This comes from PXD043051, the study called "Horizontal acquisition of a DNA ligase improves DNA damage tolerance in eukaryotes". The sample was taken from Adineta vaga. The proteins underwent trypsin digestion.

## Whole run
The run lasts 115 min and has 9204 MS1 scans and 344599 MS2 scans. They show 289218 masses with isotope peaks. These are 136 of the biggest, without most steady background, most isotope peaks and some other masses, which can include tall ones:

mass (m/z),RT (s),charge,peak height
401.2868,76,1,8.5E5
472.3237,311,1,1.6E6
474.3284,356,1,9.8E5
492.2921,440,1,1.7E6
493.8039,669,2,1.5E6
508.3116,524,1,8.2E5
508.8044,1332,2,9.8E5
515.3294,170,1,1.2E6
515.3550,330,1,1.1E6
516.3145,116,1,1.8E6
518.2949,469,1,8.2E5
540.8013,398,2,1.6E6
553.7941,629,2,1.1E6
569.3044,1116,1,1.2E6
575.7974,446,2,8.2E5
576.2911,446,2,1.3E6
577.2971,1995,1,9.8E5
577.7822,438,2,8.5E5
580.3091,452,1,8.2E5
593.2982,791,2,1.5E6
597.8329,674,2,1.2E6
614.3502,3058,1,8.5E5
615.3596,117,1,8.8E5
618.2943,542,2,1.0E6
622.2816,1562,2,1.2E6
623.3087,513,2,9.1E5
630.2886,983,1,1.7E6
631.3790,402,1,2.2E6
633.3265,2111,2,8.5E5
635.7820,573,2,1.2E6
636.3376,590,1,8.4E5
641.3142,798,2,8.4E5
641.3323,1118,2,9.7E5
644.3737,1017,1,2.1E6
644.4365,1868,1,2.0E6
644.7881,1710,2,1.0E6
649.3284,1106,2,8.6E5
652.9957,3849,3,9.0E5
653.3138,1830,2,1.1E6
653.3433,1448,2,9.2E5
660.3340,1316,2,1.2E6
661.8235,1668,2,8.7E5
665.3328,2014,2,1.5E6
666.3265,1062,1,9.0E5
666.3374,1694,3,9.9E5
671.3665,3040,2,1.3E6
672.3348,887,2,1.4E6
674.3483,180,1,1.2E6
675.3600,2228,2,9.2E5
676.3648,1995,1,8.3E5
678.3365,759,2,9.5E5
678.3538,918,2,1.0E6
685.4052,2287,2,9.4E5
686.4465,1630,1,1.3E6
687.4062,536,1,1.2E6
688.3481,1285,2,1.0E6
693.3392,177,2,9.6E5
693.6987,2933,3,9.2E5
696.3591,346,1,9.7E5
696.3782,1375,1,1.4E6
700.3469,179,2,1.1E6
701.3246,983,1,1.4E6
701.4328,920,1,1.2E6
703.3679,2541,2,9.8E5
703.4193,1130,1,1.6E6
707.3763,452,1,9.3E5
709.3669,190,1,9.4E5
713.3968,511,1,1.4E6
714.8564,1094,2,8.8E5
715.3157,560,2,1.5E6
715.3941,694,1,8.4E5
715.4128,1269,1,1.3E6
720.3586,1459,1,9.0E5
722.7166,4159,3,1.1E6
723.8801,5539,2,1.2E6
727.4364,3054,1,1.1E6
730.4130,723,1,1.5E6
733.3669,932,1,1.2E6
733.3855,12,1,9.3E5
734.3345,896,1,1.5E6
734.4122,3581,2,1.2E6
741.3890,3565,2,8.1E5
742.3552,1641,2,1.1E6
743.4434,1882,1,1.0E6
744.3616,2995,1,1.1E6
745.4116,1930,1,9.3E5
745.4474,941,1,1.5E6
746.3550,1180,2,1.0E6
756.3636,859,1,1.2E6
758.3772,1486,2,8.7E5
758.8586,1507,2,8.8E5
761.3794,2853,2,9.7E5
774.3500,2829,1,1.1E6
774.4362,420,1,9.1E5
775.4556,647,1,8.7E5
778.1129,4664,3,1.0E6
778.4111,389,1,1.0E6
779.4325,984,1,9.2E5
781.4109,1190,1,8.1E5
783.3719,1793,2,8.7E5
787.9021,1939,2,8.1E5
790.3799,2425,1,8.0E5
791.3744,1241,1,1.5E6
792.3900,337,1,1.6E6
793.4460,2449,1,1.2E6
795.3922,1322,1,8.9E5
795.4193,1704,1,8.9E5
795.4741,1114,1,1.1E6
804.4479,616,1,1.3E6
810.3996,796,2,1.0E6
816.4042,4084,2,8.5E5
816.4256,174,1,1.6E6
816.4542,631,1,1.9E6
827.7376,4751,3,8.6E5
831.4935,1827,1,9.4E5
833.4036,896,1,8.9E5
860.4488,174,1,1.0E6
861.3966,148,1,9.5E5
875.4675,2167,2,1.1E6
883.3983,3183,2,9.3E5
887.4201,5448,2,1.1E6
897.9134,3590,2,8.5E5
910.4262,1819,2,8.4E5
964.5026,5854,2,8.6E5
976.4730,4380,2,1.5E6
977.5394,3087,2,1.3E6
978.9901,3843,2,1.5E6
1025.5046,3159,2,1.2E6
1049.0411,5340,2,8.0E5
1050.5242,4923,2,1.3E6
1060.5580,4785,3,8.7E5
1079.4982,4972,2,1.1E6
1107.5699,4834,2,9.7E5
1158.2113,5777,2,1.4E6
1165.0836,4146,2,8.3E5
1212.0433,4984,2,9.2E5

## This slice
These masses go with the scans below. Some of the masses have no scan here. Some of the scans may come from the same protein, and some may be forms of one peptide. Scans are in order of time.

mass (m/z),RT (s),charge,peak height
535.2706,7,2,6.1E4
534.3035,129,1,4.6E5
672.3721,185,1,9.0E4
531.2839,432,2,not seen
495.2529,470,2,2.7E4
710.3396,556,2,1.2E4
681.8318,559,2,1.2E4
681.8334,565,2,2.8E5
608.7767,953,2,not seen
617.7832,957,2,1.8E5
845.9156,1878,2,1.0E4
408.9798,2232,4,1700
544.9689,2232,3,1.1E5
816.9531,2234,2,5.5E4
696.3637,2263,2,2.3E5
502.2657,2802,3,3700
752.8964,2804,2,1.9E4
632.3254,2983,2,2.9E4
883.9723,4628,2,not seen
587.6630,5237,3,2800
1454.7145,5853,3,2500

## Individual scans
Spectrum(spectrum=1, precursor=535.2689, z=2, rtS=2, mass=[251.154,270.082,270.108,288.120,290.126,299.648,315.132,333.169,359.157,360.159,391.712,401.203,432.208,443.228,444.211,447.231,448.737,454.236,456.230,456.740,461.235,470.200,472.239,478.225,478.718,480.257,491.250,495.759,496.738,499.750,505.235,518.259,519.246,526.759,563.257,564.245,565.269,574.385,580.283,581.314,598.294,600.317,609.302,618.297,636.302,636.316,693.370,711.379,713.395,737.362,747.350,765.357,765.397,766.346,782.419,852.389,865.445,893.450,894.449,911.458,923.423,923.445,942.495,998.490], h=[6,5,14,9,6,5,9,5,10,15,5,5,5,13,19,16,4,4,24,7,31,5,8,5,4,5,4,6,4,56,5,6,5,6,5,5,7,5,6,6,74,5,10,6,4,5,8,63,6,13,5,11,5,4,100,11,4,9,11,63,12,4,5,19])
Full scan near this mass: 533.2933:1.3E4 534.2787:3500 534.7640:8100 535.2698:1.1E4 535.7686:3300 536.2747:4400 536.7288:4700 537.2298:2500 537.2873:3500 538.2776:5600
Peak identities:
| m/z | ion |
|---|---|
| 461.235 | y_4+ |
| 598.294 | y_5+ |
| 299.648 | y_5++ |
| 711.379 | y_6+ |
| 782.419 | y_7+ |
| 391.712 | y_7++ |
| 911.458 | y_8+ |
| 456.230 | y_8++ |
| 998.490 | y_9+ |
| 499.750 | y_9++ |
| 288.120 | b_3+ |
| 359.157 | b_4+ |
| 472.239 | b_5+ |
| 609.302 | b_6+ |
| 737.362 | b_7+ |
| 923.423 | b_9+ |
| 443.228 | y_4-H2O+ |
| 444.211 | y_4-NH3+ |
| 580.283 | y_5-H2O+ |
| 693.370 | y_6-H2O+ |
| 765.397 | y_7-NH3+ |
| 893.450 | y_8-H2O+ |
| 447.231 | y_8-H2O++ |
| 270.108 | b_3-H2O+ |
| 454.236 | b_5-H2O+ |
| 526.759 | parent-NH3++ |
| 315.132 | int. QGE |
| 401.203 | int. SEAL |
Candidate: ASEALHQGEK (secure)

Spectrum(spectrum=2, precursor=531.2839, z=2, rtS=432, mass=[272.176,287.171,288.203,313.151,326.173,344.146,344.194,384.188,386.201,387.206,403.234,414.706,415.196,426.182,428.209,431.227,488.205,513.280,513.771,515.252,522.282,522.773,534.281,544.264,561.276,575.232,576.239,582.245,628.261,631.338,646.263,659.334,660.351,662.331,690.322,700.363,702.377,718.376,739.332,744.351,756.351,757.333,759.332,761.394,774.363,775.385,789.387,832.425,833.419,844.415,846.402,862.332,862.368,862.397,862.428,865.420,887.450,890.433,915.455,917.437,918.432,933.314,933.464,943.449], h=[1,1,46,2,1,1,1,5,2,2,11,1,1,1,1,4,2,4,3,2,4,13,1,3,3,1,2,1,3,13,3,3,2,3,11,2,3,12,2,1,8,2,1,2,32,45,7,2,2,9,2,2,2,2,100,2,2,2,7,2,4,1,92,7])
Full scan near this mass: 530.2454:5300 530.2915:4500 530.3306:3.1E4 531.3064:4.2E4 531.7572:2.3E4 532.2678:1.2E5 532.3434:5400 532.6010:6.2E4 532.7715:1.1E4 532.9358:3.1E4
Peak identities:
| m/z | ion |
|---|---|
| 288.203 | y_2+ |
| 403.234 | y_3+ |
| 631.338 | y_5+ |
| 718.376 | y_6+ |
| 775.385 | y_7+ |
| 862.428 | y_8+ |
| 933.464 | y_9+ |
| 287.171 | b_3+ |
| 344.194 | b_4+ |
| 431.227 | b_5+ |
| 659.334 | b_7+ |
| 774.363 | b_8+ |
| 887.450 | b_9+ |
| 386.201 | y_3-NH3+ |
| 515.252 | y_4-NH3+ |
| 700.363 | y_6-H2O+ |
| 844.415 | y_8-H2O+ |
| 915.455 | y_9-H2O+ |
| 756.351 | b_8-H2O+ |
| 757.333 | b_8-NH3+ |
| 522.282 | parent-H2O++ |
| 522.773 | parent-NH3++ |
| 344.146 | int. VED |
Candidate: KASGSVEDLR (secure)

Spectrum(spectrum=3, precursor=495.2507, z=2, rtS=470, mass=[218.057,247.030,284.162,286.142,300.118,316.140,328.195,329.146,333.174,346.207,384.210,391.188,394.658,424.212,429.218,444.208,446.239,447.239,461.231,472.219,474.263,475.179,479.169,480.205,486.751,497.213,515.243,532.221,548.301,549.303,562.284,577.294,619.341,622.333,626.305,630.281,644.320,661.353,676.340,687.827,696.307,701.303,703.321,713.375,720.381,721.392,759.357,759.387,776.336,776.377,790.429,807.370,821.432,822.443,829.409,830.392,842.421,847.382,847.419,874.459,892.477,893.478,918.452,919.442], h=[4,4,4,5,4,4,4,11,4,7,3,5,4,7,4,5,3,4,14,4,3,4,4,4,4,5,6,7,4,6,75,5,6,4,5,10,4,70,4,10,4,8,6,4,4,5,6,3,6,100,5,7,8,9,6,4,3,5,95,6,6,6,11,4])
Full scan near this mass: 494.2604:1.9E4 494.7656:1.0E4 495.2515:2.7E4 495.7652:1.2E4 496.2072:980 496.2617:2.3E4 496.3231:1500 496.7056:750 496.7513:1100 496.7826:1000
Peak identities:
| m/z | ion |
|---|---|
| 346.207 | y_3+ |
| 461.231 | y_4+ |
| 562.284 | y_5+ |
| 661.353 | y_6+ |
| 776.377 | y_7+ |
| 847.419 | y_8+ |
| 424.212 | y_8++ |
| 918.452 | y_9+ |
| 329.146 | b_4+ |
| 444.208 | y_4-NH3+ |
| 644.320 | y_6-NH3+ |
| 759.357 | y_7-NH3+ |
| 829.409 | y_8-H2O+ |
| 830.392 | y_8-NH3+ |
| 286.142 | int. ADV |
Candidate: AAADVTDQAK (secure)

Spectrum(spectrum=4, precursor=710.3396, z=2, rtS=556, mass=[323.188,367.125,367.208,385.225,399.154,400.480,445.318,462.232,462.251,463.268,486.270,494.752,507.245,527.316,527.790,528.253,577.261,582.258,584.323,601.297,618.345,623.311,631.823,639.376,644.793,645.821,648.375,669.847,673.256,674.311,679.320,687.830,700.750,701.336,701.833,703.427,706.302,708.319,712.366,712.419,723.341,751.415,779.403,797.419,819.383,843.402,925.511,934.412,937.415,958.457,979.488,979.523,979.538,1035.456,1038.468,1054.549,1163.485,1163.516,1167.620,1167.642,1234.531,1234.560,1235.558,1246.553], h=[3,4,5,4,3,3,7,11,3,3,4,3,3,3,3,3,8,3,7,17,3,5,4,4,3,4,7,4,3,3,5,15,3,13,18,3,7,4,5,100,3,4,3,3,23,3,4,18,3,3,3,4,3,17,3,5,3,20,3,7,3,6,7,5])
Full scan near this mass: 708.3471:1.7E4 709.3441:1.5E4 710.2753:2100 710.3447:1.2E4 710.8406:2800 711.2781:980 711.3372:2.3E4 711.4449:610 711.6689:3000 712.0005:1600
Peak identities:
| m/z | ion |
|---|---|
| 462.232 | y_4+ |
| 577.261 | y_5+ |
| 706.302 | y_6+ |
| 819.383 | y_7+ |
| 934.412 | y_8+ |
| 1035.456 | y_9+ |
| 1163.516 | y_10+ |
| 582.258 | y_10++ |
| 1234.560 | y_11+ |
| 385.225 | b_3+ |
| 486.270 | b_4+ |
| 601.297 | b_5+ |
| 958.457 | b_8+ |
| 367.208 | b_3-H2O+ |
| 701.336 | parent-H2O++ |
| 701.833 | parent-NH3++ |
| 1235.558 | y_11+ 13C |
Candidate: K[Carbamidomethyl]AQTDLEDSAER (favoured) or [Carbamidomethyl]-KAQTDLEDSAER (outside chance)

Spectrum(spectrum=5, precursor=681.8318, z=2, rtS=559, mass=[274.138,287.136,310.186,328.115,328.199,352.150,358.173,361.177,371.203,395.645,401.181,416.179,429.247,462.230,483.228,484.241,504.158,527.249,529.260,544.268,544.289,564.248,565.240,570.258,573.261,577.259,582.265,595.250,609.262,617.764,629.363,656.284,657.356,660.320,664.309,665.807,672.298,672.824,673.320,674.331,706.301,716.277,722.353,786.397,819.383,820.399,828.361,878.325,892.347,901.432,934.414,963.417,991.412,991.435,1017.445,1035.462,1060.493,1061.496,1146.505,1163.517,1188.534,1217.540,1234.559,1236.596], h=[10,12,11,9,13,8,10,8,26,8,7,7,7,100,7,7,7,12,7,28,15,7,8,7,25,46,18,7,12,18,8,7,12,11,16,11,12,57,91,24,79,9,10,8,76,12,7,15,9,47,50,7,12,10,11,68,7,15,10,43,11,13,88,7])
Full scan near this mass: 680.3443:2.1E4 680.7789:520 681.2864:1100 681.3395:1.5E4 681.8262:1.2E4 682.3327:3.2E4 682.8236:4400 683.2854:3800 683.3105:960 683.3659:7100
Peak identities:
| m/z | ion |
|---|---|
| 462.230 | y_4+ |
| 577.259 | y_5+ |
| 706.301 | y_6+ |
| 819.383 | y_7+ |
| 934.414 | y_8+ |
| 1035.462 | y_9+ |
| 1163.517 | y_10+ |
| 582.265 | y_10++ |
| 1234.559 | y_11+ |
| 328.199 | b_3+ |
| 429.247 | b_4+ |
| 544.268 | b_5+ |
| 657.356 | b_6+ |
| 786.397 | b_7+ |
| 901.432 | b_8+ |
| 1188.534 | b_11+ |
| 287.136 | y_2-NH3+ |
| 358.173 | y_3-NH3+ |
| 1017.445 | y_9-H2O+ |
| 1146.505 | y_10-NH3+ |
| 573.261 | y_10-H2O++ |
| 1217.540 | y_11-NH3+ |
| 609.262 | y_11-NH3++ |
| 310.186 | b_3-H2O+ |
| 527.249 | b_5-NH3+ |
| 629.363 | a_6+ |
| 672.824 | parent-H2O++ |
| 673.320 | parent-NH3++ |
| 416.179 | int. AQTD |
Candidate: KAQTDLEDSAER (secure)

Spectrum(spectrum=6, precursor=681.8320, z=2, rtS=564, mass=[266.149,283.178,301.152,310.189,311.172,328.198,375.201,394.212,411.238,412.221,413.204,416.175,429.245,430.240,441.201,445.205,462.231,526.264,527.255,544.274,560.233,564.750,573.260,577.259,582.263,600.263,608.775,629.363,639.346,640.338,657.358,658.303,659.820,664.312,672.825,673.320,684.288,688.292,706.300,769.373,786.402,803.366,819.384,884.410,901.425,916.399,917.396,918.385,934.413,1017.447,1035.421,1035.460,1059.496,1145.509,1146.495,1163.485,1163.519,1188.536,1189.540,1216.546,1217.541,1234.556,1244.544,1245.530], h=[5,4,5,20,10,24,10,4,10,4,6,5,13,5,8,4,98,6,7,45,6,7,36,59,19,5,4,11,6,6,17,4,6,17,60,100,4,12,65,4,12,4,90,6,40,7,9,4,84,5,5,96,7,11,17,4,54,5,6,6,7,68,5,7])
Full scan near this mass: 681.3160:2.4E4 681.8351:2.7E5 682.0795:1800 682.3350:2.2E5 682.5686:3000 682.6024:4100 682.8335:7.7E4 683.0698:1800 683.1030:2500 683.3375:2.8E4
Same precursor as scan 5 and at about the same time. The peaks in common include scan 5's y_5+, y_6+, y_7+, y_8+, y_9+, y_10+, y_10++ and y_11+.
Peak identities:
| m/z | ion |
|---|---|
| 375.201 | y_3+ |
| 462.231 | y_4+ |
| 577.259 | y_5+ |
| 706.300 | y_6+ |
| 819.384 | y_7+ |
| 934.413 | y_8+ |
| 1035.460 | y_9+ |
| 1163.519 | y_10+ |
| 582.263 | y_10++ |
| 1234.556 | y_11+ |
| 328.198 | b_3+ |
| 429.245 | b_4+ |
| 544.274 | b_5+ |
| 657.358 | b_6+ |
| 786.402 | b_7+ |
| 901.425 | b_8+ |
| 1059.496 | b_10+ |
| 1188.536 | b_11+ |
| 445.205 | y_4-NH3+ |
| 560.233 | y_5-NH3+ |
| 688.292 | y_6-H2O+ |
| 916.399 | y_8-H2O+ |
| 1017.447 | y_9-H2O+ |
| 1145.509 | y_10-H2O+ |
| 1146.495 | y_10-NH3+ |
| 573.260 | y_10-H2O++ |
| 1216.546 | y_11-H2O+ |
| 1217.541 | y_11-NH3+ |
| 608.775 | y_11-H2O++ |
| 310.189 | b_3-H2O+ |
| 311.172 | b_3-NH3+ |
| 411.238 | b_4-H2O+ |
| 412.221 | b_4-NH3+ |
| 526.264 | b_5-H2O+ |
| 639.346 | b_6-H2O+ |
| 640.338 | b_6-NH3+ |
| 769.373 | b_7-NH3+ |
| 629.363 | a_6+ |
| 672.825 | parent-H2O++ |
| 673.320 | parent-NH3++ |
| 301.152 | int. AQT |
| 416.175 | int. AQTD |
| 1189.540 | b_11+ 13C |
Candidate: KAQTDLEDSAER (secure)

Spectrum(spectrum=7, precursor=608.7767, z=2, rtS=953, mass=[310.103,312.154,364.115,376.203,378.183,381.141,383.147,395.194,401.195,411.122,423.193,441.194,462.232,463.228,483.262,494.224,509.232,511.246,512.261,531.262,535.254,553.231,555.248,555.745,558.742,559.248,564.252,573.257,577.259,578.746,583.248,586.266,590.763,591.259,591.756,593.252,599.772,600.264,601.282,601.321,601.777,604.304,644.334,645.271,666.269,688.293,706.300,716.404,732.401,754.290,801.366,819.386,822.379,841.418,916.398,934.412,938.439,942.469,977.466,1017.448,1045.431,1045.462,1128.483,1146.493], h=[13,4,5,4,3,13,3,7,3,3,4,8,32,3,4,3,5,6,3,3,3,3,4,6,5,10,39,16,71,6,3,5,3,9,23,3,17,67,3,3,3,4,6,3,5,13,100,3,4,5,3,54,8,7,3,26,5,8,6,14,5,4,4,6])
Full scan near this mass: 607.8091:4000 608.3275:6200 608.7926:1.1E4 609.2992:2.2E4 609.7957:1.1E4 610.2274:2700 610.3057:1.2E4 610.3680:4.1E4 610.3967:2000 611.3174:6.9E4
Relative to scan 5, the neutral mass is about 146.11 Da lighter. Shared peaks include that scan's y_4+, y_5+, y_6+, y_7+ and y_8+. Moved by the same mass: that scan's b_6+ to 511.246 (b_5+ here).
Peak identities:
| m/z | ion |
|---|---|
| 462.232 | y_4+ |
| 577.259 | y_5+ |
| 706.300 | y_6+ |
| 819.386 | y_7+ |
| 934.412 | y_8+ |
| 1017.448 | y_9+ |
| 509.232 | y_9++ |
| 573.257 | y_10++ |
| 511.246 | b_5+ |
| 559.248 | y_5-H2O+ |
| 688.293 | y_6-H2O+ |
| 401.195 | y_7-H2O++ |
| 916.398 | y_8-H2O+ |
| 1128.483 | y_10-NH3+ |
| 564.252 | y_10-H2O++ |
| 381.141 | b_4-NH3+ |
| 494.224 | b_5-NH3+ |
| 599.772 | parent-H2O++ |
| 600.264 | parent-NH3++ |
| 312.154 | int. T[Dehydrated]DL |
Candidate: AQT[Dehydrated]DLEDSAER (probable)

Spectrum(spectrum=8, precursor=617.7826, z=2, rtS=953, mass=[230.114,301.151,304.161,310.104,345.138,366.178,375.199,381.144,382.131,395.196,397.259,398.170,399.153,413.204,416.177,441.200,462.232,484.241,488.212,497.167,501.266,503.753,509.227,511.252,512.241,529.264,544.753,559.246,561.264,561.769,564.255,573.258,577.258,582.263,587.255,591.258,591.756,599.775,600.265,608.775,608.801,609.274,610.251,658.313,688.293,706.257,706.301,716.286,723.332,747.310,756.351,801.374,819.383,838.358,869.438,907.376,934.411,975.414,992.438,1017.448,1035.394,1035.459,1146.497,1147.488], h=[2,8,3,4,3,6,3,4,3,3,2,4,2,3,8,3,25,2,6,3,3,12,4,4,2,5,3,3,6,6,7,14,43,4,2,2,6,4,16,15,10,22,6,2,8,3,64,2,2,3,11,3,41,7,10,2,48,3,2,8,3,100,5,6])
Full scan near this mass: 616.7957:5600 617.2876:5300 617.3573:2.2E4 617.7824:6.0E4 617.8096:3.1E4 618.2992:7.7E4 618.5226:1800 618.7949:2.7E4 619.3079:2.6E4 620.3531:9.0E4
Relative to scan 7, the neutral mass is about 18.01 Da heavier. The peaks in common include scan 7's y_4+, y_5+, y_6+, y_7+ and y_8+. Moved by the same mass, divided by the ion's charge: scan 7's b_5+ to 529.264, y_9+ to 1035.459, y_10++ to 582.263.
Peak identities:
| m/z | ion |
|---|---|
| 304.161 | y_2+ |
| 375.199 | y_3+ |
| 462.232 | y_4+ |
| 577.258 | y_5+ |
| 706.301 | y_6+ |
| 819.383 | y_7+ |
| 934.411 | y_8+ |
| 1035.459 | y_9+ |
| 582.263 | y_10++ |
| 301.151 | b_3+ |
| 416.177 | b_4+ |
| 529.264 | b_5+ |
| 559.246 | y_5-H2O+ |
| 688.293 | y_6-H2O+ |
| 345.138 | y_6-NH3++ |
| 801.374 | y_7-H2O+ |
| 1017.448 | y_9-H2O+ |
| 509.227 | y_9-H2O++ |
| 1146.497 | y_10-NH3+ |
| 573.258 | y_10-H2O++ |
| 398.170 | b_4-H2O+ |
| 399.153 | b_4-NH3+ |
| 511.252 | b_5-H2O+ |
| 512.241 | b_5-NH3+ |
| 501.266 | a_5+ |
| 608.775 | parent-H2O++ |
| 609.274 | parent-NH3++ |
| 230.114 | int. QT |
Candidate: AQTDLEDSAER (secure)

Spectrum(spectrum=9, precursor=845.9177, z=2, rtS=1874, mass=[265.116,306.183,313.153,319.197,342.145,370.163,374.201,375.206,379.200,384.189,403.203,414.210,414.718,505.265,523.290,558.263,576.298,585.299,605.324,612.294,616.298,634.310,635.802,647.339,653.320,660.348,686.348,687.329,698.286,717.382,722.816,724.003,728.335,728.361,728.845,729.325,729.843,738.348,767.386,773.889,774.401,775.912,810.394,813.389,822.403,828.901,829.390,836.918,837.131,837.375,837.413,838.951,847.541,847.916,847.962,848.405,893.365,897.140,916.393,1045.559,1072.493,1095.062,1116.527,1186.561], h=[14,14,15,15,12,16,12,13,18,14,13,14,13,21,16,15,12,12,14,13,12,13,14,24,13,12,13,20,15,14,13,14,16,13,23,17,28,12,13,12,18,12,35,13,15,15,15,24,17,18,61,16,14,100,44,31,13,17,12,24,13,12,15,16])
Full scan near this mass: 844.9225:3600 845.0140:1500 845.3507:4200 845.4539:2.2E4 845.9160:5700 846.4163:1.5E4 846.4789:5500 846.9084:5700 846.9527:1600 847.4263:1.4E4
Peak identities:
| m/z | ion |
|---|---|
| 319.197 | y_3+ |
| 505.265 | y_5+ |
| 576.298 | y_6+ |
| 647.339 | y_7+ |
| 1045.559 | y_10+ |
| 523.290 | y_10++ |
| 810.394 | y_16++ |
| 558.263 | b_11++ |
| 1186.561 | b_12+ |
| 686.348 | y_13-NH3++ |
| 729.843 | y_14-NH3++ |
| 384.189 | b_5-H2O+ |
| 728.335 | b_15-H2O++ |
| 728.845 | b_15-NH3++ |
| 836.918 | parent-H2O++ |
| 837.413 | parent-NH3++ |
Candidate: ASGSVEDLREAAGETAK (probable)

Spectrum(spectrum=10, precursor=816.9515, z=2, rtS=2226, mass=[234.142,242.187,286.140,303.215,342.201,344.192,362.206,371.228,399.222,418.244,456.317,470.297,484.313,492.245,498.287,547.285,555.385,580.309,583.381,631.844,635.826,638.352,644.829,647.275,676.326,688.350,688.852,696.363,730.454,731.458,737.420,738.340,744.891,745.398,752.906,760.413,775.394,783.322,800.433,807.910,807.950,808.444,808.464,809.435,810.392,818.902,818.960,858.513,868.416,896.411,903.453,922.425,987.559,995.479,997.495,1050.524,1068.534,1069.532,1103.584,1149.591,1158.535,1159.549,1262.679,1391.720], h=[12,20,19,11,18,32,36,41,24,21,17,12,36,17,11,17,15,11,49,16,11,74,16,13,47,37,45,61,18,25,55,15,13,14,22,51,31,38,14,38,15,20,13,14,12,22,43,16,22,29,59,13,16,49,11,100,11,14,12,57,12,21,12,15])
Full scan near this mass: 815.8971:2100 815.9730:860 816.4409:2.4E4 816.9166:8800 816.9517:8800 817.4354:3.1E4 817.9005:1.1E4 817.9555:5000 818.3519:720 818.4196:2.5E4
Peak identities:
| m/z | ion |
|---|---|
| 303.215 | y_2+ |
| 418.244 | y_3+ |
| 547.285 | y_4+ |
| 676.326 | y_5+ |
| 775.394 | y_6+ |
| 903.453 | y_7+ |
| 1050.524 | y_8+ |
| 1149.591 | y_9+ |
| 1262.679 | y_10+ |
| 631.844 | y_10++ |
| 1391.720 | y_11+ |
| 696.363 | y_11++ |
| 760.413 | y_12++ |
| 242.187 | b_2+ |
| 371.228 | b_3+ |
| 484.313 | b_4+ |
| 583.381 | b_5+ |
| 730.454 | b_6+ |
| 858.513 | b_7+ |
| 456.317 | a_4+ |
| 555.385 | a_5+ |
| 807.950 | parent-H2O++ |
| 808.444 | parent-NH3++ |
| 342.201 | int. ELV |
| 470.297 | int. KELV |
Candidate: LKELVFQVEEDRK (secure)

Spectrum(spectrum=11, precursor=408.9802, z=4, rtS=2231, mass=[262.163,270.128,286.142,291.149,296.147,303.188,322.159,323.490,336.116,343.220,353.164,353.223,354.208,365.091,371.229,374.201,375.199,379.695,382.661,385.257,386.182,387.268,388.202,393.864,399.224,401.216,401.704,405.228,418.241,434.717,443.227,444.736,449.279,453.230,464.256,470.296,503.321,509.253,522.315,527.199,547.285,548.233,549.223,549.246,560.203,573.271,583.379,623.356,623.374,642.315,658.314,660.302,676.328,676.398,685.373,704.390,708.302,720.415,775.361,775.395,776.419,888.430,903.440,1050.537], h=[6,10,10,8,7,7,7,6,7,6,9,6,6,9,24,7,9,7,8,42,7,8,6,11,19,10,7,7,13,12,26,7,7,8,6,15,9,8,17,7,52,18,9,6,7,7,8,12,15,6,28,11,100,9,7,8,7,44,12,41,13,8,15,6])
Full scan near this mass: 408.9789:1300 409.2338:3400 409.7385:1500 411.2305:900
The same neutral mass as scan 10, in a different charge state and at about the same time. The peaks in common include scan 10's b_3+, b_5+, y_3+, y_4+, y_5+, y_6+, y_7+ and y_8+.
Peak identities:
| m/z | ion |
|---|---|
| 418.241 | y_3+ |
| 547.285 | y_4+ |
| 676.328 | y_5+ |
| 775.395 | y_6+ |
| 388.202 | y_6++ |
| 903.440 | y_7+ |
| 1050.537 | y_8+ |
| 371.229 | b_3+ |
| 583.379 | b_5+ |
| 401.216 | y_3-NH3+ |
| 658.314 | y_5-H2O+ |
| 379.695 | y_6-NH3++ |
| 443.227 | y_7-H2O++ |
| 353.223 | b_3-H2O+ |
| 354.208 | b_3-NH3+ |
| 470.296 | int. KELV |
Candidate: LKELVFQVEEDRK (secure)

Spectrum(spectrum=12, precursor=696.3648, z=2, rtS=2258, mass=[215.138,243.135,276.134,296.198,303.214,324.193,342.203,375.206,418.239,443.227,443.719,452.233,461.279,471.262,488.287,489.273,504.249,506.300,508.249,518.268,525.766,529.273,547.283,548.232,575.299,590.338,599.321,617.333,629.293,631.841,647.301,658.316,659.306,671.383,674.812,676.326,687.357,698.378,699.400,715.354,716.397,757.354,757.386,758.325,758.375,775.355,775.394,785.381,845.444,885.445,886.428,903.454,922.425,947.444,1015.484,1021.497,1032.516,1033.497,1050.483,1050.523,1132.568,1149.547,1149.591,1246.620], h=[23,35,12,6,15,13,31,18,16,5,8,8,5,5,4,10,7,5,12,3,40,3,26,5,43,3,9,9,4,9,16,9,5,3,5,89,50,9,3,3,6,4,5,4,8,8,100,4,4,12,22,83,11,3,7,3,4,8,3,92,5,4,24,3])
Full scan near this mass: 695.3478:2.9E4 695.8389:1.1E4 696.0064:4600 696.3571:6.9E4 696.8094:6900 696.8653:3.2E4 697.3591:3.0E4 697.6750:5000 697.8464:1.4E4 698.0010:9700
Compared with scan 10, the neutral mass is about 241.17 Da lighter. Shared peaks include scan 10's y_3+, y_4+, y_5+, y_6+, y_7+, y_8+, y_9+ and y_10++. Moved by the same mass: that scan's b_4+ to 243.135 (b_2+ here), b_5+ to 342.203 (b_3+ here), b_6+ to 489.273 (b_4+ here), b_7+ to 617.333 (b_5+ here).
Peak identities:
| m/z | ion |
|---|---|
| 303.214 | y_2+ |
| 418.239 | y_3+ |
| 547.283 | y_4+ |
| 676.326 | y_5+ |
| 775.394 | y_6+ |
| 903.454 | y_7+ |
| 452.233 | y_7++ |
| 1050.523 | y_8+ |
| 525.766 | y_8++ |
| 1149.591 | y_9+ |
| 575.299 | y_9++ |
| 631.841 | y_10++ |
| 243.135 | b_2+ |
| 342.203 | b_3+ |
| 489.273 | b_4+ |
| 617.333 | b_5+ |
| 716.397 | b_6+ |
| 845.444 | b_7+ |
| 529.273 | y_4-H2O+ |
| 658.316 | y_5-H2O+ |
| 659.306 | y_5-NH3+ |
| 757.386 | y_6-H2O+ |
| 758.375 | y_6-NH3+ |
| 885.445 | y_7-H2O+ |
| 886.428 | y_7-NH3+ |
| 443.227 | y_7-H2O++ |
| 443.719 | y_7-NH3++ |
| 1032.516 | y_8-H2O+ |
| 1033.497 | y_8-NH3+ |
| 1132.568 | y_9-NH3+ |
| 324.193 | b_3-H2O+ |
| 471.262 | b_4-H2O+ |
| 599.321 | b_5-H2O+ |
| 215.138 | a_2+ |
| 461.279 | a_4+ |
| 687.357 | parent-H2O++ |
| 276.134 | int. FQ |
| 375.206 | int. VFQ |
| 488.287 | int. LVFQ |
| 504.249 | int. FQVE |
Candidate: ELVFQVEEDRK (secure)

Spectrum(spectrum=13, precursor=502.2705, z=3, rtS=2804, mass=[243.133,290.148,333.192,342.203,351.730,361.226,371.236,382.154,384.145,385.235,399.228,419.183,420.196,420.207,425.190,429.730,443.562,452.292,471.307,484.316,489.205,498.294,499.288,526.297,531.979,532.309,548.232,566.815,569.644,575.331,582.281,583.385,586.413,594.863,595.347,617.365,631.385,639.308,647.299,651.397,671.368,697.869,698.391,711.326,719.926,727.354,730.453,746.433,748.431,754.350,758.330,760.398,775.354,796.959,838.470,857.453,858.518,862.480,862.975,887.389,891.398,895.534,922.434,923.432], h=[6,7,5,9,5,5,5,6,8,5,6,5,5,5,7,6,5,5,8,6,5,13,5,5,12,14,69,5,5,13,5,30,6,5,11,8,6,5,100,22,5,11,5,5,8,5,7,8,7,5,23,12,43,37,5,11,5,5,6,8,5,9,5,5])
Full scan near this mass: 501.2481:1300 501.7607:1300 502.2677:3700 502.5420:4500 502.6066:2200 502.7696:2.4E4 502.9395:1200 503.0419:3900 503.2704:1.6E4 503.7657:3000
Compared with scan 10, the neutral mass is about 128.10 Da lighter. The peaks in common include that scan's b_3+, b_4+, b_5+, b_6+ and b_7+. Moved by the same mass: scan 10's y_3+ to 290.148 (y_2+ here), y_4+ to 419.183 (y_3+ here), y_5+ to 548.232 (y_4+ here), y_6+ to 647.299 (y_5+ here), y_7+ to 775.354 (y_6+ here).
Peak identities:
| m/z | ion |
|---|---|
| 290.148 | y_2+ |
| 419.183 | y_3+ |
| 548.232 | y_4+ |
| 647.299 | y_5+ |
| 775.354 | y_6+ |
| 922.434 | y_7+ |
| 371.236 | b_3+ |
| 484.316 | b_4+ |
| 583.385 | b_5+ |
| 730.453 | b_6+ |
| 858.518 | b_7+ |
| 758.330 | y_6-NH3+ |
| 243.133 | int. EL |
| 342.203 | int. ELV |
| 923.432 | y_7+ 13C |
Candidate: LKELVFQVEEDR (secure)

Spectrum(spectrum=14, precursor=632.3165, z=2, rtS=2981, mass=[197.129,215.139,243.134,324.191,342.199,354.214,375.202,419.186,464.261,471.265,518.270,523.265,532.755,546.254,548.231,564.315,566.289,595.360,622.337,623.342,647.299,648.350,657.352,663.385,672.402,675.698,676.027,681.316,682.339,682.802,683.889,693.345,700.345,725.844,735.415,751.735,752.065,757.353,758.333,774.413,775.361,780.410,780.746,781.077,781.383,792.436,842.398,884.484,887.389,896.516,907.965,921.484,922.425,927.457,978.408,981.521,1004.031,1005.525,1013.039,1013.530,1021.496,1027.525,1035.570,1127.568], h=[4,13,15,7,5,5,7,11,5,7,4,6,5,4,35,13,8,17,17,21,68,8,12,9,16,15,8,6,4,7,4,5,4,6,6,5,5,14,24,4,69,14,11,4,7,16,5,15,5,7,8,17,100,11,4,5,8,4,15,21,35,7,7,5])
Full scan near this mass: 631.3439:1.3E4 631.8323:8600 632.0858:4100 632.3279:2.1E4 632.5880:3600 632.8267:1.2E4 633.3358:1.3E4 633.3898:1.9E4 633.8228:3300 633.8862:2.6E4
Against scan 12, the neutral mass is about 128.10 Da lighter. Shared peaks include that scan's b_2+ and b_3+. Shifted by that mass: that scan's y_4+ to 419.186 (y_3+ here), y_5+ to 548.231 (y_4+ here), y_6+ to 647.299 (y_5+ here), y_7+ to 775.361 (y_6+ here), y_8+ to 922.425 (y_7+ here).
Peak identities:
| m/z | ion |
|---|---|
| 419.186 | y_3+ |
| 548.231 | y_4+ |
| 647.299 | y_5+ |
| 775.361 | y_6+ |
| 922.425 | y_7+ |
| 1021.496 | y_8+ |
| 243.134 | b_2+ |
| 342.199 | b_3+ |
| 757.353 | y_6-H2O+ |
| 758.333 | y_6-NH3+ |
| 324.191 | b_3-H2O+ |
| 471.265 | b_4-H2O+ |
| 215.139 | a_2+ |
| 375.202 | int. VFQ |
Candidate: ELVFQVEEDR (secure)
Probably mixed in: VEIEGIVYANR (2+), giving y_4+ 523.265, y_6+ 735.415, y_7+ 792.436, y_8+ 921.484

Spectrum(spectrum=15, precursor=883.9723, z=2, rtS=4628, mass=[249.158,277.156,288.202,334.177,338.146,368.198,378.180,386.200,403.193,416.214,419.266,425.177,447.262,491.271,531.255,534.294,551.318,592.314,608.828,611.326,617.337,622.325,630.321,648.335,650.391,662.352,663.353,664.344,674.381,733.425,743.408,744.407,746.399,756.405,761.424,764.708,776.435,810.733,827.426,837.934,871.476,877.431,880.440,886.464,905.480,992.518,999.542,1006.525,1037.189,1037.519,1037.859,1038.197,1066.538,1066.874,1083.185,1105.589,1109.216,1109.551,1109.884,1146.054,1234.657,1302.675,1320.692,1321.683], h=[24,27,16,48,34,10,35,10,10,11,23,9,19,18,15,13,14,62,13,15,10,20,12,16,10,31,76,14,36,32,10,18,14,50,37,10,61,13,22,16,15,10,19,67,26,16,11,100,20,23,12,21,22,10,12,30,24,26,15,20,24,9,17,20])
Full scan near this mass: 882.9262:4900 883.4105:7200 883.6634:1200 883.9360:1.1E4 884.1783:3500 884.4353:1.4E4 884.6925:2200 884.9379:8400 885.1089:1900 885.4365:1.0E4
Peak identities: no ion series assigned
Candidate: unassigned

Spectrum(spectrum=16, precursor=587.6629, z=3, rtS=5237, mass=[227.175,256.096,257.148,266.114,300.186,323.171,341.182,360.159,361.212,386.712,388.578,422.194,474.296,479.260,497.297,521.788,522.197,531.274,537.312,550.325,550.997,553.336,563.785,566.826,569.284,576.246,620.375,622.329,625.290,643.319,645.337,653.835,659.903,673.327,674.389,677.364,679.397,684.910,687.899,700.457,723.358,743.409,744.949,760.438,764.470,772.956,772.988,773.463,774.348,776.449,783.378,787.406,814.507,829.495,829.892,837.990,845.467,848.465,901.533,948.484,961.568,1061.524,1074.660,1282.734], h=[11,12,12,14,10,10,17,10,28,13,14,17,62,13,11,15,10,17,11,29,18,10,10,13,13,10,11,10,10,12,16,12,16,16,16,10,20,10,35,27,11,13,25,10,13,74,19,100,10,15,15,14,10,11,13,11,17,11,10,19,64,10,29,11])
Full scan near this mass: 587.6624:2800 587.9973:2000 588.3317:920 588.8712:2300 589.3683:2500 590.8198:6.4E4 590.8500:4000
Peak identities:
| m/z | ion |
|---|---|
| 361.212 | y_3+ |
| 474.296 | y_4+ |
| 700.457 | y_6+ |
| 814.507 | y_7+ |
| 961.568 | y_8+ |
| 1074.660 | y_9+ |
| 687.899 | y_12++ |
| 772.956 | y_14++ |
| 1061.524 | b_10+ |
| 531.274 | b_10++ |
| 679.397 | y_12-NH3++ |
| 256.096 | b_3-H2O+ |
| 783.378 | b_8-NH3+ |
| 773.463 | y_14++ 13C |
Candidate: SEGLGDKLFNILIDVK (secure)

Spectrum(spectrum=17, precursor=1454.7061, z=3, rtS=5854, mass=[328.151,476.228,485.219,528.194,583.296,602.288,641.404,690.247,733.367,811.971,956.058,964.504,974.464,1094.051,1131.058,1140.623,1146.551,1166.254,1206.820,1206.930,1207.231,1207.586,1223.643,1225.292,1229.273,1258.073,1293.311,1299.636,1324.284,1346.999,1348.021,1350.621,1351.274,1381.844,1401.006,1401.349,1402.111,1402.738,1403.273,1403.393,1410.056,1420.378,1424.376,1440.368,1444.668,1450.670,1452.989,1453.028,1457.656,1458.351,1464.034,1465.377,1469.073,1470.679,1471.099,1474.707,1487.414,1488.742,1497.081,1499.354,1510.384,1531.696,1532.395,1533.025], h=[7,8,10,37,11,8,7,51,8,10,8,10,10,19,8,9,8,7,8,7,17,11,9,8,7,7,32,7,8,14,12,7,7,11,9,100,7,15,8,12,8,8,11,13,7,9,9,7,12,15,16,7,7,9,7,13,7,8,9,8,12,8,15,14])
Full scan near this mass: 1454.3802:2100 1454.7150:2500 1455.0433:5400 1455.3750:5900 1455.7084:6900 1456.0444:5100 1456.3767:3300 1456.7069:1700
Peak identities: no ion series assigned
Candidate: unassigned

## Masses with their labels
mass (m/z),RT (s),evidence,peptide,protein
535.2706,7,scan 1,ASEALHQGEK,Uncharacterized protein (A0A814IJJ5)
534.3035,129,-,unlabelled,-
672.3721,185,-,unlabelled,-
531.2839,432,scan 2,KASGSVEDLR,Uncharacterized protein (A0A814IJJ5)
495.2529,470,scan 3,AAADVTDQAK,Uncharacterized protein (A0A814IJJ5)
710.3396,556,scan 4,K[Carbamidomethyl]AQTDLEDSAER (site uncertain),Myosin heavy chain (A0A815FLX4)
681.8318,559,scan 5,KAQTDLEDSAER,Myosin heavy chain (A0A815FLX4)
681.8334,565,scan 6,KAQTDLEDSAER,Myosin heavy chain (A0A815FLX4)
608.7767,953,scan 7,AQT[Dehydrated]DLEDSAER,Myosin heavy chain (A0A815FLX4)
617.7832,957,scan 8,AQTDLEDSAER,Myosin heavy chain (A0A815FLX4)
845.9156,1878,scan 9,ASGSVEDLREAAGETAK,a variant or close relative of Uncharacterized protein (A0A814IJJ5)
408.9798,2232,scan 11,LKELVFQVEEDRK,Myosin heavy chain (A0A815FLX4)
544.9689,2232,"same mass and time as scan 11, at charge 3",LKELVFQVEEDRK,Myosin heavy chain (A0A815FLX4)
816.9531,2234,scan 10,LKELVFQVEEDRK,Myosin heavy chain (A0A815FLX4)
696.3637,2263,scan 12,ELVFQVEEDRK,Myosin heavy chain (A0A815FLX4)
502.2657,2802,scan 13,LKELVFQVEEDR,Myosin heavy chain (A0A815FLX4)
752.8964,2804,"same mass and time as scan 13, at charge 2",LKELVFQVEEDR,Myosin heavy chain (A0A815FLX4)
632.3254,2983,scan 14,ELVFQVEEDR,Myosin heavy chain (A0A815FLX4)
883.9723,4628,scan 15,unlabelled,-
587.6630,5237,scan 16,SEGLGDKLFNILIDVK,Uncharacterized protein (A0A814IJJ5)
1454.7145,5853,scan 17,unlabelled,-

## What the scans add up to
- Scans 1, 2, 3, 9 and 16: 5 peptides of Uncharacterized protein (EDS130_LOCUS16061, A0A814IJJ5, Adineta ricciae) or of its close relatives.
- Scans 4, 5, 6, 7, 8, 10, 11, 12, 13 and 14: 6 peptides of Myosin heavy chain (EDS130_LOCUS32064, A0A815FLX4, Adineta ricciae). These scans cover residues 1846-1858 and 1897-1908 of its 1957 residues.